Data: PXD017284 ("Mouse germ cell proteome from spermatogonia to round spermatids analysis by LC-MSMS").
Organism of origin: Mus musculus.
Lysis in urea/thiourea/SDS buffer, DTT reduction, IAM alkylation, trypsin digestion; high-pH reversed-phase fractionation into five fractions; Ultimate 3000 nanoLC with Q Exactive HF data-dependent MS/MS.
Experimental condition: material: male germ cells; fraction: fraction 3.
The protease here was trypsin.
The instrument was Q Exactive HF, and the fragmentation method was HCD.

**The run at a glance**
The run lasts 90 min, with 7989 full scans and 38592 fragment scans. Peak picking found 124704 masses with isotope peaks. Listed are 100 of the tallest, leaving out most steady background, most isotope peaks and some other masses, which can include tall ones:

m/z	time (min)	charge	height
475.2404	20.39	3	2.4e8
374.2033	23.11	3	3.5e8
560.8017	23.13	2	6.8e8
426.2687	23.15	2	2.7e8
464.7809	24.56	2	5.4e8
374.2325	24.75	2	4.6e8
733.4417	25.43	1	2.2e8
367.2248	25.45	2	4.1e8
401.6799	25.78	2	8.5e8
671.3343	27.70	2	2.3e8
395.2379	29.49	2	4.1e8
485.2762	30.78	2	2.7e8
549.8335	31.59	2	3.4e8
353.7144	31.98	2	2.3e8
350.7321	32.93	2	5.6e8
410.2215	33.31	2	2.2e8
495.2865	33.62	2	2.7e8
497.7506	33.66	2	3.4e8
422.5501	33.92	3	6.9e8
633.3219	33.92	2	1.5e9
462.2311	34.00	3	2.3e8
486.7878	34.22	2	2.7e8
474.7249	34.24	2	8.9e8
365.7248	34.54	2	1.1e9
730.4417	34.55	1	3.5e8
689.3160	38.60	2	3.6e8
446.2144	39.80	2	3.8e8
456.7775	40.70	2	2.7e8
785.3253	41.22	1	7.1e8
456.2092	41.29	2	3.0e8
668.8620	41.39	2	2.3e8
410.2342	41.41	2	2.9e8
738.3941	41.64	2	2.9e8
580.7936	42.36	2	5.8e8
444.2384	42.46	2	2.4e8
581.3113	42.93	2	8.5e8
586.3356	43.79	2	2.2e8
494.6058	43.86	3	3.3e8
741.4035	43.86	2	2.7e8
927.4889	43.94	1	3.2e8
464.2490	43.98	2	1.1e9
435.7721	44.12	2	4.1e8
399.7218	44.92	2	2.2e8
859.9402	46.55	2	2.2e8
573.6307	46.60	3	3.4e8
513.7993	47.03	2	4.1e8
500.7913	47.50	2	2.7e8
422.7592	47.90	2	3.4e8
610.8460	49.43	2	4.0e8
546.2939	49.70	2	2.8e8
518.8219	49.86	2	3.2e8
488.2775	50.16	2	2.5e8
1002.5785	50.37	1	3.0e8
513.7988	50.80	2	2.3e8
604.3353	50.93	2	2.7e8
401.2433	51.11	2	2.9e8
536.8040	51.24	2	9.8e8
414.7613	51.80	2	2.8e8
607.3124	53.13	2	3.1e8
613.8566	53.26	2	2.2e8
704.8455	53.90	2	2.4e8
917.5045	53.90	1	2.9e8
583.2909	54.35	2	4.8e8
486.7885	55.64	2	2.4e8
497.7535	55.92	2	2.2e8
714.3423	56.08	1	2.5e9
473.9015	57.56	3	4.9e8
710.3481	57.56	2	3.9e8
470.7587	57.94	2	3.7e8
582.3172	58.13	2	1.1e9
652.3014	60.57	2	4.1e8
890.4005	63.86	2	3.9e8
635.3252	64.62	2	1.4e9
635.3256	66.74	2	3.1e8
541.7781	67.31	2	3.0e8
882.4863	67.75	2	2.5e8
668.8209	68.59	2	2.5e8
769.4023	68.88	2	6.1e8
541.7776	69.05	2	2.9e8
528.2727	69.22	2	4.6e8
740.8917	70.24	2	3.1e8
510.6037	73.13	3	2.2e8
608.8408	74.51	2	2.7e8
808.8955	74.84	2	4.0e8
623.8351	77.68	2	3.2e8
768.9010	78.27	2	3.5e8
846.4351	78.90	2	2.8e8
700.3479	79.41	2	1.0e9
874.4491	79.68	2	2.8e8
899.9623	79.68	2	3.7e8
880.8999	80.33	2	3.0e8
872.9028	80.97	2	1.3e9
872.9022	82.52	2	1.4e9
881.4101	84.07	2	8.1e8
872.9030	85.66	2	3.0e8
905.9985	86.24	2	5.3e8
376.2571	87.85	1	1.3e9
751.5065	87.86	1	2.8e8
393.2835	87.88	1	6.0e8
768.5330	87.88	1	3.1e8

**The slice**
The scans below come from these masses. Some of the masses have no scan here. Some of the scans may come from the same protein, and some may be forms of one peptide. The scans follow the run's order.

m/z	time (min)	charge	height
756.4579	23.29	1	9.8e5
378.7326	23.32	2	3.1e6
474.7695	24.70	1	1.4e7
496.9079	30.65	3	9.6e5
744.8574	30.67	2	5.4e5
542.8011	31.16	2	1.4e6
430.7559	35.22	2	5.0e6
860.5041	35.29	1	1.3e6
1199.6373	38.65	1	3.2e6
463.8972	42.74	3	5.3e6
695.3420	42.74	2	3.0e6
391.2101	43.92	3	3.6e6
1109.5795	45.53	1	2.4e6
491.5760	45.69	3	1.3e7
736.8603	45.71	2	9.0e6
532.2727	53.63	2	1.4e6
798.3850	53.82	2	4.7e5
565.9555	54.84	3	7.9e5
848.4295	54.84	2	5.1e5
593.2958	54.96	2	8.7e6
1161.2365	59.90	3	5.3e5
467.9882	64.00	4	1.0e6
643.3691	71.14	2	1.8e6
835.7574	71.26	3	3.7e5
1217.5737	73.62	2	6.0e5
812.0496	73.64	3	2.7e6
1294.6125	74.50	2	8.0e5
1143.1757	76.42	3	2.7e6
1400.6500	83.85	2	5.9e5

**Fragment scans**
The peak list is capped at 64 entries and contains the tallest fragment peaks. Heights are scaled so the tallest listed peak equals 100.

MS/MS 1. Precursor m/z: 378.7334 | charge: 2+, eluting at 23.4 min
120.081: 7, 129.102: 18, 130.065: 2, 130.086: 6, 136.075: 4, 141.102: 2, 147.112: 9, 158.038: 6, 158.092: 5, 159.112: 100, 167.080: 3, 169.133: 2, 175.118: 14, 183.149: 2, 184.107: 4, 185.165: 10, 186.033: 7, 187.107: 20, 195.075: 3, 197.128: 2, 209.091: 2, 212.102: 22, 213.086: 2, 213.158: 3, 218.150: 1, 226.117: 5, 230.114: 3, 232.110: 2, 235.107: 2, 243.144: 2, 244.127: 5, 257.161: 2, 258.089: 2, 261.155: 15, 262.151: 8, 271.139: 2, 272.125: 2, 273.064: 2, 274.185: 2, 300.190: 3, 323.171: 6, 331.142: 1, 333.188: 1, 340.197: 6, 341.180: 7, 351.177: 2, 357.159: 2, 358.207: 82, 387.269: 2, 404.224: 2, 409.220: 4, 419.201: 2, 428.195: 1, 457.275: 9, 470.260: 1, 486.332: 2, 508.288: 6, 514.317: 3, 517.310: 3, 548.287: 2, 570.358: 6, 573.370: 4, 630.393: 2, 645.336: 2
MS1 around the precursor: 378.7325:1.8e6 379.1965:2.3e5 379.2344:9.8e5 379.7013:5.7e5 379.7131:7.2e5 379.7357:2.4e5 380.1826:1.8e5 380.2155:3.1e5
Identified fragments: y1 = 147.112, y2 = 261.155, y3 = 358.207, y4 = 457.275, y5 = 570.358, b2 = 187.107, b3 = 300.190, y1-H2O = 129.102, y1-NH3 = 130.086, y2-H2O = 243.144, y2-NH3 = 244.127, y3-H2O = 340.197, y3-NH3 = 341.180, a2 = 159.112, int(VP-CO) = 169.133, int(PN-CO) = 184.107, int(VL-CO) = 185.165, int(VP) = 197.128, int(PN) = 212.102, int(VL) = 213.158
First choice: SVLVPNK
Probability: 98%

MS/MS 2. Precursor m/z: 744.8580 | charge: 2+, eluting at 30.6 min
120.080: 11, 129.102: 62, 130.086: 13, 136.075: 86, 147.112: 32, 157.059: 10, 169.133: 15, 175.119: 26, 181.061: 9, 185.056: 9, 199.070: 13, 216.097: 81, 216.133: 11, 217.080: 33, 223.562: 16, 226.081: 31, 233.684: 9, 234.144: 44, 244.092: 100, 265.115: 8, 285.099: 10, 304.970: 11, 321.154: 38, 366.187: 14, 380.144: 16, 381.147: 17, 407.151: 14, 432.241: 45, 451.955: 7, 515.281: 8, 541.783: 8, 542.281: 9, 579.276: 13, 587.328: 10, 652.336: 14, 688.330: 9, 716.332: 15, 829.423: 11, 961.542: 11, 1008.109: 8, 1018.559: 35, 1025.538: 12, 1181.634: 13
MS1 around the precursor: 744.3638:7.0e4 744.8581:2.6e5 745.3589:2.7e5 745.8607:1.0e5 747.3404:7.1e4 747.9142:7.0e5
Identified fragments: y1 = 147.112, y2 = 234.144, y4 = 432.241, y5 = 579.276, y6 = 716.332, y7 = 829.423, y9 = 1025.538, y10(2+) = 541.783, b2 = 244.092, b3 = 407.151, y1-H2O = 129.102, y1-NH3 = 130.086, y2-H2O = 216.133, y5-CH4SO = 515.281, y6-CH4SO = 652.336, y9-CH4SO = 961.542, y10-CH4SO = 1018.559, b2-H2O = 226.081, a2 = 216.097, int(HM[Oxidation]) = 285.099, immonium Y = 136.075, y10(2+) isotope = 542.281
First choice: NEYGPVLHM[Oxidation]PTSK
Probability: 99%

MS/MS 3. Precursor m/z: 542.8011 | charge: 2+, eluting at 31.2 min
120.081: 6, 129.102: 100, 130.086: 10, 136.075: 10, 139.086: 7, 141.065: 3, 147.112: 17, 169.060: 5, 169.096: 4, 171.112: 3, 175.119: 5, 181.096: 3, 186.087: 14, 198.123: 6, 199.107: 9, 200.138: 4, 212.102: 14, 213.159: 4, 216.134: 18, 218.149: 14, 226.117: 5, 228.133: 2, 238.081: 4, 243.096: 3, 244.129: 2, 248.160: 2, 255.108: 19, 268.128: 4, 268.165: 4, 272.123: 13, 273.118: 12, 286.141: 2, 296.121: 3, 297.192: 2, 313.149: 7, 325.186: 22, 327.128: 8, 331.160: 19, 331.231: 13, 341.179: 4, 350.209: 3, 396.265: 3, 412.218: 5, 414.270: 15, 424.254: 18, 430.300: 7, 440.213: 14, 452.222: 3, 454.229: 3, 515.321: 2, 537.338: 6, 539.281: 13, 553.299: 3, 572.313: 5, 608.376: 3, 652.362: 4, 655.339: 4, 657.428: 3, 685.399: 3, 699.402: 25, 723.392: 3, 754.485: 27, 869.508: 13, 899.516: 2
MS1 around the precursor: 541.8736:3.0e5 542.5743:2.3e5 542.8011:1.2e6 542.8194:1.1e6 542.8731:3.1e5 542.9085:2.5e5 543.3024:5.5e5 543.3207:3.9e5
Identified fragments: y1 = 147.112, y4 = 414.270, y5 = 515.321, y7 = 699.402, y9 = 899.516, b2 = 186.087, b3 = 273.118, y1-H2O = 129.102, y1-NH3 = 130.086, b2-NH3 = 169.060, b3-H2O = 255.108, int(PST-H2O) = 268.128, int(PAV) = 268.165, int(PST) = 286.141, int(NSLP) = 412.218, int(PSTPA) = 454.229, int(PSTPAV) = 553.299
First choice: ANSLPSTPAVK
Probability: 98%

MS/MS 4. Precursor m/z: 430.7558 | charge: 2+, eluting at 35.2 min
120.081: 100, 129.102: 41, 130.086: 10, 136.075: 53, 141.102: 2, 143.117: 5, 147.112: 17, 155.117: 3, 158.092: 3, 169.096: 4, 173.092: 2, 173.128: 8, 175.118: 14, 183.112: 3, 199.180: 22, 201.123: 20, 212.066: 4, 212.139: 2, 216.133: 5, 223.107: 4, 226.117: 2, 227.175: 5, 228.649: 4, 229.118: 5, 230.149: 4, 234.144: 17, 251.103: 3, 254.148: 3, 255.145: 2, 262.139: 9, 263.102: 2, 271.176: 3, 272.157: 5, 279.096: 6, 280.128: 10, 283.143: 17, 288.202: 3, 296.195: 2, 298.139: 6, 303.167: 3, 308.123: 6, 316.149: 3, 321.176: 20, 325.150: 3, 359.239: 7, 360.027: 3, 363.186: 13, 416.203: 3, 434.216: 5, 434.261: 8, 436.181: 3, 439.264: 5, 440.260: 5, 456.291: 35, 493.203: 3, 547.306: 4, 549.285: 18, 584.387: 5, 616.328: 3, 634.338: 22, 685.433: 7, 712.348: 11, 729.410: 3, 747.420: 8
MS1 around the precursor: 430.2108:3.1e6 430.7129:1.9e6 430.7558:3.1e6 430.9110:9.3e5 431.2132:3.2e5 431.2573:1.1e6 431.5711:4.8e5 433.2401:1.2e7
Identified fragments: y1 = 147.112, y2 = 262.139, y3 = 363.186, y5 = 547.306, y6 = 634.338, y7 = 747.420, b2 = 227.175, y1-H2O = 129.102, y1-NH3 = 130.086, y6-H2O = 616.328, y7-H2O = 729.410, b3-H2O = 296.195, a2 = 199.180
First choice: ILSLATDK
Probability: 99%
Looks chimeric with: FYDLSSK/2 at m/z 430.21, with y2 = 234.144, y3 = 321.176, y4 = 434.261, y5 = 549.285, y6 = 712.348

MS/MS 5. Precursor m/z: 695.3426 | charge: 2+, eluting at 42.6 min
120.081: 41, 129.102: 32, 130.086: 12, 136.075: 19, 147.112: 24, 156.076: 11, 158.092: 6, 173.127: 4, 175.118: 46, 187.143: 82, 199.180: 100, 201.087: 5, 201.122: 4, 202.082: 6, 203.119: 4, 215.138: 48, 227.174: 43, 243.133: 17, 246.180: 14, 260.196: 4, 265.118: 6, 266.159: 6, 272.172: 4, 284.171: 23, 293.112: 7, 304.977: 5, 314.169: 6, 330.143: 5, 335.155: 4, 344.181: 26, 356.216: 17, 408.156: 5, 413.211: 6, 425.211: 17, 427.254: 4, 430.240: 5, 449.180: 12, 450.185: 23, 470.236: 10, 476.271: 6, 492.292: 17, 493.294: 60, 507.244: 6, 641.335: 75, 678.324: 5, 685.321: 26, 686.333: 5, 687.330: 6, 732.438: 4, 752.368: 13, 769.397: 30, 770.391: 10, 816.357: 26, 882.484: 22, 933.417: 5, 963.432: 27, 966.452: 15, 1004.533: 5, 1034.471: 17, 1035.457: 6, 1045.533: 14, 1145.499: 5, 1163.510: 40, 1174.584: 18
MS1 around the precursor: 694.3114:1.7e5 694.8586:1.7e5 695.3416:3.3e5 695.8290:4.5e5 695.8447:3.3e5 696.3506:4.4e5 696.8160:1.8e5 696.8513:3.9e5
Identified fragments: y1 = 147.112, y2 = 284.171, y3 = 413.211, y4 = 470.236, y6 = 685.321, y7 = 816.357, y8 = 963.432, y9 = 1034.471, y10 = 1163.510, b2 = 227.174, b3 = 356.216, b4 = 427.254, y1-H2O = 129.102, y1-NH3 = 130.086, y2-H2O = 266.159, y10-H2O = 1145.499, a2 = 199.180, p-H2O(2+) = 686.333, int(IEA) = 314.169, immonium F = 120.081
First choice: IIEAFMSQGEHK
Probability: 99%

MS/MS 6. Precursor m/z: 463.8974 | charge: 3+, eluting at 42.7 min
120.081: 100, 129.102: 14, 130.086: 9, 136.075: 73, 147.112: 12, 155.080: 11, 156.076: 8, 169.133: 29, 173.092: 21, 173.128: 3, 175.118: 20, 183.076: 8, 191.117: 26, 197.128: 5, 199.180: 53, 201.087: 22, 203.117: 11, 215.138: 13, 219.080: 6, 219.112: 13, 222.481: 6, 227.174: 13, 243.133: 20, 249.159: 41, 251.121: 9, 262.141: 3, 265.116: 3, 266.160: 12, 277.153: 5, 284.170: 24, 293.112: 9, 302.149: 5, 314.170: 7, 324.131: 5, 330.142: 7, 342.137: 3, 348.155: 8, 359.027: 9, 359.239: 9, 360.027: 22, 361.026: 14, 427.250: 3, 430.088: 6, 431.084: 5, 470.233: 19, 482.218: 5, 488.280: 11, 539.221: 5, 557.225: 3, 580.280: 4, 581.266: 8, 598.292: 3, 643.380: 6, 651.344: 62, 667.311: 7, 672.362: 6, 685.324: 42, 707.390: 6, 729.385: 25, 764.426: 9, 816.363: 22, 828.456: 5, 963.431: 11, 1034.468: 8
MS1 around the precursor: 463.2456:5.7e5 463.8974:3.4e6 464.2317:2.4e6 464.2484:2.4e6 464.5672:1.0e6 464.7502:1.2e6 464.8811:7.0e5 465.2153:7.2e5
The same neutral mass as scan 5, at another charge and at about the same time. Recurring here: scan 5's b4, y1, y2, y4, y6, y7, y8 and y9.
Identified fragments: y1 = 147.112, y2 = 284.170, y4 = 470.233, y5 = 598.292, y6 = 685.324, y7 = 816.363, y8 = 963.431, y8(2+) = 482.218, y9 = 1034.468, b2 = 227.174, b4 = 427.250, y1-H2O = 129.102, y1-NH3 = 130.086, y2-H2O = 266.160, y5-H2O = 580.280, y5-NH3 = 581.266, y6-H2O = 667.311, a2 = 199.180, int(IEA) = 314.170, int(GEH) = 324.131, int(EAF-H2O) = 330.142, int(EAF) = 348.155, immonium F = 120.081
First choice: IIEAFMSQGEHK
Probability: 99%
Looks chimeric with: YLYEIAR/2 at m/z 464.25, with y1 = 175.118, b2 = 277.153, y3 = 359.239, y4 = 488.280, y5 = 651.344, y6 = 764.426

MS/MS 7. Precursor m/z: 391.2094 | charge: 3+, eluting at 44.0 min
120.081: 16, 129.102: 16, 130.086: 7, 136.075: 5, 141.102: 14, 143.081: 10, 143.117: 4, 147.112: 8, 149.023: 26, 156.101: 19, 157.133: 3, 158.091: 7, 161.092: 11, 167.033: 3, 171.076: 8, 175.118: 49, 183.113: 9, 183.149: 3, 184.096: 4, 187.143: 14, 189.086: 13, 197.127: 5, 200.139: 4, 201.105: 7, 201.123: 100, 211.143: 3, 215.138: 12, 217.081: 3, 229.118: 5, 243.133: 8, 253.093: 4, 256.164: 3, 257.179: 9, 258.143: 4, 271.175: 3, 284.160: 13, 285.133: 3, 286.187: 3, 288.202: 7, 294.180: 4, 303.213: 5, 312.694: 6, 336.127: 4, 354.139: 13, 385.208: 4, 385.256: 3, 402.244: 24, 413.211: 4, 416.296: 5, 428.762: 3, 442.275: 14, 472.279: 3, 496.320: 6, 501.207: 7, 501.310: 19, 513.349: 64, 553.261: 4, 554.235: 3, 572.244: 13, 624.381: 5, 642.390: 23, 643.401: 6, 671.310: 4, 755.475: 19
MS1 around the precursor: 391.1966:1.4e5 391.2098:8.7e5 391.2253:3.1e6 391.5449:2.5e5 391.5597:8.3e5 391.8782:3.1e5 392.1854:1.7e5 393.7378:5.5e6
Identified fragments: y1 = 175.118, y2 = 288.202, y3 = 402.244, y4 = 501.310, b2 = 217.081, b3 = 354.139, b4 = 501.207, b5 = 572.244, b6 = 671.310, y1-NH3 = 158.091, y2-NH3 = 271.175, b3-H2O = 336.127, b5-H2O = 554.235, a2 = 189.086, p-H2O(3+) = 385.208, immonium F = 120.081
First choice: TDHFAVVNLR
Probability: 99%
Looks chimeric with: DISTLEPLKR/3 at m/z 391.23, with b2 = 229.118, y2 = 303.213, y3 = 416.296, y4 = 513.349, y5 = 642.390, y6 = 755.475

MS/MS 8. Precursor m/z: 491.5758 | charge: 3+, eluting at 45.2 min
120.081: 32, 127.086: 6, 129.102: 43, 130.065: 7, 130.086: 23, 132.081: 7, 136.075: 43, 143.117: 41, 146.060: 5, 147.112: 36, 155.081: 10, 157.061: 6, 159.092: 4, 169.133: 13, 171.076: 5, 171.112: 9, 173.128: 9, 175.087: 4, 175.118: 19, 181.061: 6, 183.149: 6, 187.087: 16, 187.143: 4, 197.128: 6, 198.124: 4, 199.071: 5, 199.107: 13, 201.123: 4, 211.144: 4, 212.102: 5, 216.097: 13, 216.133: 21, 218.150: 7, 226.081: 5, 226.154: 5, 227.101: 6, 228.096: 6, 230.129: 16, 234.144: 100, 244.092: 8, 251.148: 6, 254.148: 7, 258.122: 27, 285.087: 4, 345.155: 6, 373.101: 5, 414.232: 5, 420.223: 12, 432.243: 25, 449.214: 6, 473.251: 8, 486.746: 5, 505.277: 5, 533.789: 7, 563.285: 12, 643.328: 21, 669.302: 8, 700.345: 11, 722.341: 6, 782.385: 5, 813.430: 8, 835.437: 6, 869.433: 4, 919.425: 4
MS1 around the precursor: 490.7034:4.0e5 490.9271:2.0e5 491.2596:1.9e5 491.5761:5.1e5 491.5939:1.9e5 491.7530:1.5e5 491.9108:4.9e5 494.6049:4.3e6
Relative to scan 2, this peptide measures about 16.00 Da lighter. The peaks in common include that scan's b2, y1, y2 and y4. Shifted by that mass, divided by the ion's charge: that scan's y5 to 563.285, y6 to 700.345, y7 to 813.430, y10(2+) to 533.789.
Identified fragments: y1 = 147.112, y2 = 234.144, y4 = 432.243, y5 = 563.285, y6 = 700.345, y7 = 813.430, y9(2+) = 505.277, y10(2+) = 533.789, b2 = 244.092, y1-H2O = 129.102, y1-NH3 = 130.086, y2-H2O = 216.133, y3-H2O(2+) = 159.092, y4-H2O = 414.232, b2-H2O = 226.081, a2 = 216.097, int(GP-CO) = 127.086, int(GP) = 155.081, int(PV-CO) = 169.133, int(PT-CO) = 171.112, int(PV) = 197.128, int(PT) = 199.107, int(LH) = 251.148, int(GPV) = 254.148, immonium Y = 136.075
First choice: NEYGPVLHMPTSK
Probability: 99%

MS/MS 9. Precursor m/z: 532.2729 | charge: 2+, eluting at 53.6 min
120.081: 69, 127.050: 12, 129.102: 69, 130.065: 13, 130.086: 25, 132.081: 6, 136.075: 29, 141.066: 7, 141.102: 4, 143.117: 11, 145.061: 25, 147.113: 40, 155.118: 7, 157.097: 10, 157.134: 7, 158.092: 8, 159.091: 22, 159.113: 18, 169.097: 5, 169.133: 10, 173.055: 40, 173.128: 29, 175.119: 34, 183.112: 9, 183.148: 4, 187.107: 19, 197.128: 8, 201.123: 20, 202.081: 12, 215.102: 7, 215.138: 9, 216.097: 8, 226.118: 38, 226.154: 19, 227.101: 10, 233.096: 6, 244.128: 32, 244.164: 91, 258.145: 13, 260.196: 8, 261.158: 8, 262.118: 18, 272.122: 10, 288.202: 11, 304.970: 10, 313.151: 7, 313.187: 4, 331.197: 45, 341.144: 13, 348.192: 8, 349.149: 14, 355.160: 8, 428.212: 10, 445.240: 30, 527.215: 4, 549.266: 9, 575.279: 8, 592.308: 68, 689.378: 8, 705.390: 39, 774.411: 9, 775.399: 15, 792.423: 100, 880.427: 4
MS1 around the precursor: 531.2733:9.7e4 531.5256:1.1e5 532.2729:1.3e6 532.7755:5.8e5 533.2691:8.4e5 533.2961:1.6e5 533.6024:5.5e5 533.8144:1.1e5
Identified fragments: y1 = 147.113, y2 = 244.164, y3 = 331.197, y4 = 445.240, y5 = 592.308, y6 = 705.390, y7 = 792.423, b2 = 173.055, b3 = 272.122, y1-H2O = 129.102, y1-NH3 = 130.086, y2-H2O = 226.154, y3-H2O = 313.187, y4-NH3 = 428.212, y5-NH3 = 575.279, y7-H2O = 774.411, y7-NH3 = 775.399, b4-H2O = 341.144, a2 = 145.061, a3 = 244.128, int(GV) = 157.097, int(VS-CO) = 159.113, int(VS-H2O) = 169.097, int(SL-CO) = 173.128, int(SL-H2O) = 183.112, int(VS) = 187.107, int(SL) = 201.123, int(NS) = 202.081, int(LF) = 261.158, int(FN) = 262.118, int(SLF) = 348.192, int(FNS) = 349.149, immonium F = 120.081
First choice: N[Deamidated]GVSLFNSPK
Probability: 98%

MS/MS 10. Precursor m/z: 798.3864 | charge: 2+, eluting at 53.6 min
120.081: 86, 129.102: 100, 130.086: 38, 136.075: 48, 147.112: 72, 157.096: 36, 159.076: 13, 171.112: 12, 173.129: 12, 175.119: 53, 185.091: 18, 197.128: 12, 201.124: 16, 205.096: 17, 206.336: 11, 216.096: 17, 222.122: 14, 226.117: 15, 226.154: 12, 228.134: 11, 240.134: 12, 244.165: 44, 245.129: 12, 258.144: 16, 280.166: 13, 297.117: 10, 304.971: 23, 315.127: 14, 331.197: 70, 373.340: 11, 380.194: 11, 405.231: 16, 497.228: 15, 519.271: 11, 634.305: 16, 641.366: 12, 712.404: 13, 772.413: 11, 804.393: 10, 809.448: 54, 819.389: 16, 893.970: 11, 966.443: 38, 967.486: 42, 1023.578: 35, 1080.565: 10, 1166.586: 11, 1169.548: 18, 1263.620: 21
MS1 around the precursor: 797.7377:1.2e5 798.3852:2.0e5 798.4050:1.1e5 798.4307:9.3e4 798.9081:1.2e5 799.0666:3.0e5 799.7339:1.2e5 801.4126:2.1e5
Identified fragments: y1 = 147.112, y3 = 331.197, y5 = 519.271, y6 = 634.305, y8 = 819.389, y9 = 966.443, y11 = 1166.586, y12 = 1263.620, b2 = 205.096, y1-H2O = 129.102, y1-NH3 = 130.086, immonium F = 120.081
First choice: FGQPSLFGQN[Deamidated]STPSK
Probability: 98%

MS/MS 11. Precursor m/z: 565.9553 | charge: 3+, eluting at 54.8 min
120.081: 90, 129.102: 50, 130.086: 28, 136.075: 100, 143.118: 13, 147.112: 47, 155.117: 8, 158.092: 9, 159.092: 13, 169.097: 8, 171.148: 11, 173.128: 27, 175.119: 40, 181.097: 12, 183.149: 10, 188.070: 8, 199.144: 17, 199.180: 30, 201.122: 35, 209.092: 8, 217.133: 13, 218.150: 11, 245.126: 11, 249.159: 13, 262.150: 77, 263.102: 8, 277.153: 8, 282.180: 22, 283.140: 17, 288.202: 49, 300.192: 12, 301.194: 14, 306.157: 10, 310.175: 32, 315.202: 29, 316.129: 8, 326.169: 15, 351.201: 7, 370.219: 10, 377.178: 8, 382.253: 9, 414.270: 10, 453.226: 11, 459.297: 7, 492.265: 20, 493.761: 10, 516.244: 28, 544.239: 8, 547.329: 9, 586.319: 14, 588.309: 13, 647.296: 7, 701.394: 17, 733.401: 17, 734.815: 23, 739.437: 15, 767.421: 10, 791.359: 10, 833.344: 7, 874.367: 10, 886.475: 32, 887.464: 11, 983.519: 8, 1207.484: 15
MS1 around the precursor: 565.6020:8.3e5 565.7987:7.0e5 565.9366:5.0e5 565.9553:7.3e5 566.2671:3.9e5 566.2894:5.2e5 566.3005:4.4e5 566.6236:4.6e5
Identified fragments: y1 = 147.112, y2 = 218.150, y3 = 315.202, y4 = 414.270, y7 = 739.437, y7(2+) = 370.219, b6 = 647.296, y1-H2O = 129.102, y1-NH3 = 130.086, y2-NH3 = 201.122, int(PLD) = 326.169, immonium F = 120.081, immonium Y = 136.075
First choice: TSDKNTYFPLDVPAK
Probability: 90%

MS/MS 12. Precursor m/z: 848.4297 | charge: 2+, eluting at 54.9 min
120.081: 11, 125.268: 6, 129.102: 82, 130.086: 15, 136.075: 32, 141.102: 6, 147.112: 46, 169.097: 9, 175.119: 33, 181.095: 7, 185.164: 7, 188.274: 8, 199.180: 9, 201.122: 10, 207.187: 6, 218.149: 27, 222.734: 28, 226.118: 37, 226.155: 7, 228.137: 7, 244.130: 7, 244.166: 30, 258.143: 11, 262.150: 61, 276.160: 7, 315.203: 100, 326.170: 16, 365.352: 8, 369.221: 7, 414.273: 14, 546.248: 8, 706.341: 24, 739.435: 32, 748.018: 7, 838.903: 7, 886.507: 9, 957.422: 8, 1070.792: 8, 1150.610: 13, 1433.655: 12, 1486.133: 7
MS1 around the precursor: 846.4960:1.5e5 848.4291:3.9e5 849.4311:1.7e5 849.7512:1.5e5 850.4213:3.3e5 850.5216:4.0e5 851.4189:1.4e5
The same neutral mass as scan 11, at another charge and at about the same time. Shared peaks include scan 11's y1, y2, y3, y4 and y7.
Identified fragments: y1 = 147.112, y2 = 218.149, y3 = 315.203, y4 = 414.273, y7 = 739.435, y8 = 886.507, y10 = 1150.610, b5 = 546.248, b8 = 957.422, y1-H2O = 129.102, y1-NH3 = 130.086, y2-NH3 = 201.122, int(PA-CO) = 141.102, int(PA) = 169.097, int(DK) = 244.130, int(PLD) = 326.170, immonium F = 120.081, immonium Y = 136.075
First choice: TSDKNTYFPLDVPAK
Probability: 99%

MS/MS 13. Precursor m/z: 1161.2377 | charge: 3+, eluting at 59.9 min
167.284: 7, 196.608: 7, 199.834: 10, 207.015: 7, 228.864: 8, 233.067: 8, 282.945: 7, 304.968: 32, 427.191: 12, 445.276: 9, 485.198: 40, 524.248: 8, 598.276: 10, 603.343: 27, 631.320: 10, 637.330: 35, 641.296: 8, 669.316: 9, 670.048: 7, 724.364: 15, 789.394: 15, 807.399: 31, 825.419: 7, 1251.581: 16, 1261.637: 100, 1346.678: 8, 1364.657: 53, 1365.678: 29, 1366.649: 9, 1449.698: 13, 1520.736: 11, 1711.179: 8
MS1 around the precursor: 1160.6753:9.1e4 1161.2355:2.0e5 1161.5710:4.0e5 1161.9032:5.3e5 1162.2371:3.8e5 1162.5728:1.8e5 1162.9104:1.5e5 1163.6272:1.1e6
Identified fragments: y4 = 445.276, y6 = 603.343, y14 = 1261.637, y14(2+) = 631.320, y16 = 1449.698, y17 = 1520.736, b5 = 524.248, b6 = 637.330, b7 = 724.364, b8 = 825.419, b13 = 1251.581, b14 = 1364.657, b8-H2O = 807.399, b14-H2O = 1346.678, int(PGSGQ) = 427.191, int(PGTND) = 485.198
First choice: DVHTALSTPGSGQLPGTNDLASTPGSGSSSVSAGLQK
Probability: 90%

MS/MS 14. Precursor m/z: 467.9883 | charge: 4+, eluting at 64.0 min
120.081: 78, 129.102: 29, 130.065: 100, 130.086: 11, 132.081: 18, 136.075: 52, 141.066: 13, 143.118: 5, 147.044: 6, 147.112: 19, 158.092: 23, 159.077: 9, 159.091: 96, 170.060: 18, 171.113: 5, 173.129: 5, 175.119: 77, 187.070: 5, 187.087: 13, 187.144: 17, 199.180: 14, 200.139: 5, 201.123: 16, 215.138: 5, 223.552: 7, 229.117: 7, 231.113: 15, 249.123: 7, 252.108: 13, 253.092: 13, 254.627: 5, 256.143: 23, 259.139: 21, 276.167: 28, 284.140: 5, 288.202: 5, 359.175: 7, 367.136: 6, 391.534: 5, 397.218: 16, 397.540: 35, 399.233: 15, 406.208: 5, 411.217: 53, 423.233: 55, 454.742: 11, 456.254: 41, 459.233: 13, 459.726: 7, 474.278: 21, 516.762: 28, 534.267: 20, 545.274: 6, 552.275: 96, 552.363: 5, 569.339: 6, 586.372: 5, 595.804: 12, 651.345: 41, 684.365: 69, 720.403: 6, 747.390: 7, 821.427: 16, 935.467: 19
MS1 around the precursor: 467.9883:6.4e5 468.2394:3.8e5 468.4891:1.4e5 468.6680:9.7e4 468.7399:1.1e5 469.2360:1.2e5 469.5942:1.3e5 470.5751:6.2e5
Identified fragments: y1 = 175.119, y2 = 276.167, y3 = 423.233, y4 = 552.275, y5 = 651.345, b3 = 399.233, b4 = 456.254, b5 = 569.339, b6 = 684.365, b7 = 821.427, b7(2+) = 411.217, b8 = 935.467, b9(2+) = 516.762, y1-NH3 = 158.092, y2-NH3 = 259.139, y3-NH3 = 406.208, y4-H2O = 534.267, b8-H2O(2+) = 459.233, b8-NH3(2+) = 459.726, int(GI-CO) = 143.118, int(EG-CO) = 159.077, int(GI) = 171.113, int(EG) = 187.070, int(ID-CO) = 201.123, int(ID) = 229.117, int(FT-H2O) = 231.113, int(FT) = 249.123, int(HN) = 252.108, int(DH) = 253.092, int(PW-CO) = 256.143, int(PW) = 284.140, int(DHN) = 367.136, immonium F = 120.081, immonium W = 159.091
First choice: RLEGIDHNPWVEFTR
Probability: 99%

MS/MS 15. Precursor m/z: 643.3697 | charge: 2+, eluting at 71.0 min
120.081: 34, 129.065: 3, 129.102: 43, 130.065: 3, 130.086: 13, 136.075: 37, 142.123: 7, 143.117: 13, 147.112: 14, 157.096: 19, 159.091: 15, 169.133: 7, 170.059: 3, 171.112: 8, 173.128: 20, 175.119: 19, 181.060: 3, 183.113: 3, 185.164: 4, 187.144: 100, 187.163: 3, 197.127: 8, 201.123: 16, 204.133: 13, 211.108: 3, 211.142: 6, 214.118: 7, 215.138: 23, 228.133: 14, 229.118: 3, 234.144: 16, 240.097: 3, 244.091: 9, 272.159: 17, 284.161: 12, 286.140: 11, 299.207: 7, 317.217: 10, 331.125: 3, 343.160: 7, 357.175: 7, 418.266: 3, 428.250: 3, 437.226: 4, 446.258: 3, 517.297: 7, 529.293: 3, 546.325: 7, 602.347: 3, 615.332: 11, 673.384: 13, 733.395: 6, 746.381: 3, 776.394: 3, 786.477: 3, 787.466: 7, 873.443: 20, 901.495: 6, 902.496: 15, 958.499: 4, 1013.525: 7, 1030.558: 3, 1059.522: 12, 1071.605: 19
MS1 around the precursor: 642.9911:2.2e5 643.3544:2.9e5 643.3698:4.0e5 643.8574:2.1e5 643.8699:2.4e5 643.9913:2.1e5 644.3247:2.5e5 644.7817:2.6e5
Identified fragments: y1 = 147.112, y2 = 204.133, y3 = 317.217, y4 = 446.258, y5 = 517.297, y7 = 673.384, y8 = 786.477, y9 = 901.495, y11 = 1071.605, b2 = 215.138, b3 = 272.159, y1-H2O = 129.102, y1-NH3 = 130.086, y3-H2O = 299.207, y4-H2O = 428.250, b2-H2O = 197.127, a2 = 187.144, int(GVA) = 228.133, int(GLD) = 286.140, int(GVAE) = 357.175
First choice: TIGLDIGVAEIGK
Probability: 99%
Looks chimeric with: GVVQDLQQAISK/2 at m/z 643.36, with b2 = 157.096, y2 = 234.144, y4 = 418.266, y5 = 546.325, y7 = 787.466, y8 = 902.496

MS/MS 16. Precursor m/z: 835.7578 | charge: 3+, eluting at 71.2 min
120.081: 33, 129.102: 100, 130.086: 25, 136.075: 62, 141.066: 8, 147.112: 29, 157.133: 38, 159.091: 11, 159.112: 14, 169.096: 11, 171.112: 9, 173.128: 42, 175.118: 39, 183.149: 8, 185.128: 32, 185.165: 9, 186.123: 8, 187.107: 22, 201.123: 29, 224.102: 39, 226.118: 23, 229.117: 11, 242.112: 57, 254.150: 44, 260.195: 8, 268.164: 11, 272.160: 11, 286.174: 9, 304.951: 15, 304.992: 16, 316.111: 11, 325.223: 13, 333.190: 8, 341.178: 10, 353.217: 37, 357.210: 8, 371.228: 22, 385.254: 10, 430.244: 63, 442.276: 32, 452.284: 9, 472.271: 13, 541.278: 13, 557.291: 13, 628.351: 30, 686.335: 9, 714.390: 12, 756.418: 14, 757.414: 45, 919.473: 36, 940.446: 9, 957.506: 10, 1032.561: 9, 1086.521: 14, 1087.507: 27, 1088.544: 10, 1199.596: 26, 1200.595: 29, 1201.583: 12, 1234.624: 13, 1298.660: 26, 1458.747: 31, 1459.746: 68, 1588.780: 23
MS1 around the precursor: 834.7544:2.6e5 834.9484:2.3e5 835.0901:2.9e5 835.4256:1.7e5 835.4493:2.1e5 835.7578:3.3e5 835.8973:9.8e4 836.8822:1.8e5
Identified fragments: y1 = 175.118, y3 = 385.254, y4 = 442.276, y5 = 628.351, y6 = 756.418, y7 = 919.473, y8 = 1032.561, y12 = 1458.747, b2-H2O = 141.066, b3-H2O = 242.112, b4-H2O = 341.178, int(GPL) = 268.164, int(EAD) = 316.111, int(LKE-H2O) = 353.217, int(DLK) = 357.210, int(LKE) = 371.228, immonium Y = 136.075, immonium W = 159.091, y12 isotope = 1459.746
First choice: GTTVEADLKEPQSNLYQWGPLR with an M+3 precursor
Probability: 80%
Next best: GTTVEADLKEPQSN[Deamidated]LYQWGPLR with an M+2 precursor (5%)
The extra dalton could be deamidation or an isotope peak.

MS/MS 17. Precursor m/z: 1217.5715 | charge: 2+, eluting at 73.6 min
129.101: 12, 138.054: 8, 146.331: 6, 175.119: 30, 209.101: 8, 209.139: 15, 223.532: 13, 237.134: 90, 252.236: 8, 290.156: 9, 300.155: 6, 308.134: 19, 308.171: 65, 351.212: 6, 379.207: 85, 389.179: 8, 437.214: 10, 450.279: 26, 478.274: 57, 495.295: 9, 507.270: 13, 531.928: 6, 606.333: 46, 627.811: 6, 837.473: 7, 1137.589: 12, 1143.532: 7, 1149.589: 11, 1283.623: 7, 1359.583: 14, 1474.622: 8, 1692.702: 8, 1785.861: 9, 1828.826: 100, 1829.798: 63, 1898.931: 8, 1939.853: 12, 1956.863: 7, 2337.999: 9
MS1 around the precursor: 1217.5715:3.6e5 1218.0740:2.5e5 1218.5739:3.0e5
Identified fragments: y1 = 175.119, y3 = 437.214, y10 = 1143.532, y12 = 1359.583, y13 = 1474.622, y17 = 1828.826, y18 = 1956.863, b2 = 237.134, b3 = 308.171, b4 = 379.207, b5 = 478.274, b6 = 606.333, y18-NH3 = 1939.853, b3-H2O = 290.156, a2 = 209.139, a4 = 351.212, a5 = 450.279, int(HA) = 209.101
First choice: VHAAVQPGSLDSESGIFAC[Carbamidomethyl]AFDR
Probability: 90%

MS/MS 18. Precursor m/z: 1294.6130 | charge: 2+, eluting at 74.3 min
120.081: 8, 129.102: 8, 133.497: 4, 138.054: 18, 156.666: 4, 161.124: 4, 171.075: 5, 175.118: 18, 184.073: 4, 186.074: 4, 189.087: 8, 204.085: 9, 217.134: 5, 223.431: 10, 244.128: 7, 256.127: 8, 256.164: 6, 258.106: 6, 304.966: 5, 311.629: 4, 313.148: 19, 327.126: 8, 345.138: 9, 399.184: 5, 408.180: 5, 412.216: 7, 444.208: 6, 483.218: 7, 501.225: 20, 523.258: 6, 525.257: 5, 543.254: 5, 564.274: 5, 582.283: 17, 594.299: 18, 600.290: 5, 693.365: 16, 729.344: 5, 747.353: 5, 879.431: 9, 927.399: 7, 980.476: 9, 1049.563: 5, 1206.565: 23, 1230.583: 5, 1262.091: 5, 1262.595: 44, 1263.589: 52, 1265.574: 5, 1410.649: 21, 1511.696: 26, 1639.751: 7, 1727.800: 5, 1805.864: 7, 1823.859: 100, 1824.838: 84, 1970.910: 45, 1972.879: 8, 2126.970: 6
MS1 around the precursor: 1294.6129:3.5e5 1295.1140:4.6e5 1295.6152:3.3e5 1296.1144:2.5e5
Identified fragments: y1 = 175.118, y5 = 523.258, y6 = 594.299, y7 = 693.365, y9 = 879.431, y10 = 980.476, y12 = 1206.565, y13 = 1263.589, y14 = 1410.649, y15 = 1511.696, y17 = 1639.751, y19 = 1823.859, y20 = 1970.910, y22 = 2126.970, b2 = 189.087, y19-H2O = 1805.864, b2-H2O = 171.075, b3-H2O = 258.106, b4-H2O = 345.138, b5-H2O = 444.208, b6-H2O = 501.225, b7-H2O = 600.290, b8-H2O = 747.353, int(SVG) = 244.128, int(VGV) = 256.164, int(PSGA) = 313.148, immonium F = 120.081
First choice: STSSVGVFPSGATFGPETGEVAGSGFR
Probability: 99%

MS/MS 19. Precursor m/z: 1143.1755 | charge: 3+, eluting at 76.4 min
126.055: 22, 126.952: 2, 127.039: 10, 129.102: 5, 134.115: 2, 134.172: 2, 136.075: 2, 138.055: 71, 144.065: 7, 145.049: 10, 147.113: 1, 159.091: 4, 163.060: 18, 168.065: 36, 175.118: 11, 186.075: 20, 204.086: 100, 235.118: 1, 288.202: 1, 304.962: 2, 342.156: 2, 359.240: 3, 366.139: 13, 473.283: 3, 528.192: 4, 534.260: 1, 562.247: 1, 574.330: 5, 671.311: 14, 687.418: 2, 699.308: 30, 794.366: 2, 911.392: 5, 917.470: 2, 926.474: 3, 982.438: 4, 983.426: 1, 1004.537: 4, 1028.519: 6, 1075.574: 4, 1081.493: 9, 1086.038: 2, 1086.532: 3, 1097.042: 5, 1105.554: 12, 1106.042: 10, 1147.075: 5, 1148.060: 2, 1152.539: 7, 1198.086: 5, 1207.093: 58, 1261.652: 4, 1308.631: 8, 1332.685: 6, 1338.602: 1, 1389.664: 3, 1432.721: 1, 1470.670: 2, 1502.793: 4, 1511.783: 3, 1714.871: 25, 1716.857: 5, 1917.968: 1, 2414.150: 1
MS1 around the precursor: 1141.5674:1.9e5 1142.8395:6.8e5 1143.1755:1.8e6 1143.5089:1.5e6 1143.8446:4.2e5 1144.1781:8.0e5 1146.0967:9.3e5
Identified fragments: y1 = 175.118, y2 = 288.202, y3 = 359.240, y4 = 473.283, y5 = 574.330, y6 = 687.418, y14 = 1511.783, b5 = 562.247, b6 = 699.308, b8 = 911.392, b9 = 982.438, b10 = 1081.493, b11 = 1152.539, b12 = 1338.602, a6 = 671.311, ox HexNAc fragment = 138.055, ox HexNAc fragment = 144.065, ox HexNAc-2H2O = 168.065, ox HexNAc-H2O = 186.075, ox HexNAc = 204.086, ox HexHexNAc = 366.139, ox Hex2HexNAc = 528.192, Y0(2+) = 1105.554, Y1(2+) = 1207.093, Y2(2+) = 1308.631, Y3(2+) = 1389.664, Y4(2+) = 1470.670, int(HP) = 235.118, int(GFH) = 342.156, immonium W = 159.091
First choice: LEDGFHPDAVAWAN[Glycan:HexNAc2Hex5]LTNAIR with an M+1 precursor
Probability: 90%

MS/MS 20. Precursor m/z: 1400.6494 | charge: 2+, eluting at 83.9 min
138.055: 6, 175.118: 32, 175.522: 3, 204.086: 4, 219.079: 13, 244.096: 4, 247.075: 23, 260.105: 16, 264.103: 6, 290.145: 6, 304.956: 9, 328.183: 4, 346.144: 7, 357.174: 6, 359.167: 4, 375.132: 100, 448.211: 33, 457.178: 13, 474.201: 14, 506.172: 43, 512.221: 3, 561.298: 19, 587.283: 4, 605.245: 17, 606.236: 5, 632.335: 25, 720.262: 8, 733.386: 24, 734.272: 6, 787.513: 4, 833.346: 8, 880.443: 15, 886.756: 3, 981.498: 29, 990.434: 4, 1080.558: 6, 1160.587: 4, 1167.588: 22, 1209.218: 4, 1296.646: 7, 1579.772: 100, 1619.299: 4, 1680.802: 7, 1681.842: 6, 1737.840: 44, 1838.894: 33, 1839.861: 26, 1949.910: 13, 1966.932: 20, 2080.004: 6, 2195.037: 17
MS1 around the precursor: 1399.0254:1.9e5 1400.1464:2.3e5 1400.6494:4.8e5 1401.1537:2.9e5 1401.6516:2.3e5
Identified fragments: y1 = 175.118, y2 = 290.145, y4 = 448.211, y5 = 561.298, y6 = 632.335, y7 = 733.386, y8 = 880.443, y9 = 981.498, y10 = 1080.558, y11 = 1167.588, y12 = 1296.646, y14 = 1579.772, y15 = 1680.802, y16 = 1737.840, y17 = 1838.894, y18 = 1966.932, y19 = 2080.004, y20 = 2195.037, b2 = 247.075, b3 = 375.132, b4 = 506.172, b5 = 605.245, b6 = 720.262, b7 = 833.346, y18-NH3 = 1949.910, a2 = 219.079, int(MQ) = 260.105, int(VDL) = 328.183, int(MVD) = 346.144, int(DLQ) = 357.174, int(QMVD) = 474.201
First choice: DMQMVDLQTGTPWESVTFTALGTDR with an M+1 precursor
Probability: 99%

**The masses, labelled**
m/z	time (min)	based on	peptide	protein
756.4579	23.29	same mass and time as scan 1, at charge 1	SVLVPNK	Ahctf1
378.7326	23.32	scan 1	SVLVPNK	Ahctf1
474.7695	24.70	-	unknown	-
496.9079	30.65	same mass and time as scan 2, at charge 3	NEYGPVLHM[Oxidation]PTSK	Plrg1
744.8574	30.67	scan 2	NEYGPVLHM[Oxidation]PTSK	Plrg1
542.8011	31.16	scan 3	ANSLPSTPAVK	Znf318
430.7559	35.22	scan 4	ILSLATDK	Fanci
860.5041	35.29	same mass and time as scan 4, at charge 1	ILSLATDK	Fanci
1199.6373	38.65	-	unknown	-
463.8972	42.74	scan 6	IIEAFMSQGEHK	Ahctf1
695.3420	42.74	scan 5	IIEAFMSQGEHK	Ahctf1
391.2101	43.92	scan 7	TDHFAVVNLR	Fanci
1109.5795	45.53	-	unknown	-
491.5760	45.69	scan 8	NEYGPVLHMPTSK	Plrg1
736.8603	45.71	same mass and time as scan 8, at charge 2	NEYGPVLHMPTSK	Plrg1
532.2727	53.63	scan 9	N[Deamidated]GVSLFNSPK	Ahctf1
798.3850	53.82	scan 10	FGQPSLFGQN[Deamidated]STPSK	Mcm3ap
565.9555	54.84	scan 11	TSDKNTYFPLDVPAK	Ahctf1
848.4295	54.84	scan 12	TSDKNTYFPLDVPAK	Ahctf1
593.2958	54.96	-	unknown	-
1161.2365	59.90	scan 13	DVHTALSTPGSGQLPGTNDLASTPGSGSSSVSAGLQK	Dab2ip
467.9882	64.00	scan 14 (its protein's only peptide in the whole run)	RLEGIDHNPWVEFTR	Kyat1 (rests on one peptide)
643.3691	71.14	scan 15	TIGLDIGVAEIGK	Znf318
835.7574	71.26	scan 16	GTTVEADLKEPQSNLYQWGPLR with an M+3 precursor (uncertain)	Znf318
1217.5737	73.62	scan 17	VHAAVQPGSLDSESGIFAC[Carbamidomethyl]AFDR	Plrg1
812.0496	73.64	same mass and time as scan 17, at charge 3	VHAAVQPGSLDSESGIFAC[Carbamidomethyl]AFDR	Plrg1
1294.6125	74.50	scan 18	STSSVGVFPSGATFGPETGEVAGSGFR	Mcm3ap
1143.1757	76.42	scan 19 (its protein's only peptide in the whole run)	LEDGFHPDAVAWAN[Glycan:HexNAc2Hex5]LTNAIR with an M+1 precursor	Plbd2 (rests on one peptide)
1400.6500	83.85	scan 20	DMQMVDLQTGTPWESVTFTALGTDR with an M+1 precursor	Bcs1l

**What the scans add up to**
- Scans 1, 5, 6, 9, 11 and 12: 4 peptides of Protein ELYS (Ahctf1, Q8CJF7). These scans cover residues 846-857, 1073-1082, 1277-1291 and 2007-2013 of its 2243 residues.
- Scans 2, 8 and 17: 2 peptides of Pleiotropic regulator 1 (Plrg1, Q922V4). These scans cover residues 50-62 and 449-471 of its 513 residues.
- Scans 3, 15 and 16: 3 peptides of Zinc finger protein 318 (Znf318, Q99PP2). These scans cover residues 469-490, 597-607 and 627-639 of its 2237 residues.
- Scans 4 and 7: 2 peptides of Fanconi anemia group I protein homolog (Fanci, Q8K368). These scans cover residues 5-12 and 1065-1074 of its 1330 residues.
- Scans 10 and 18: 2 peptides of Germinal-center associated nuclear protein (Mcm3ap, Q9WUU9). These scans cover residues 33-47 and 110-136 of its 1971 residues.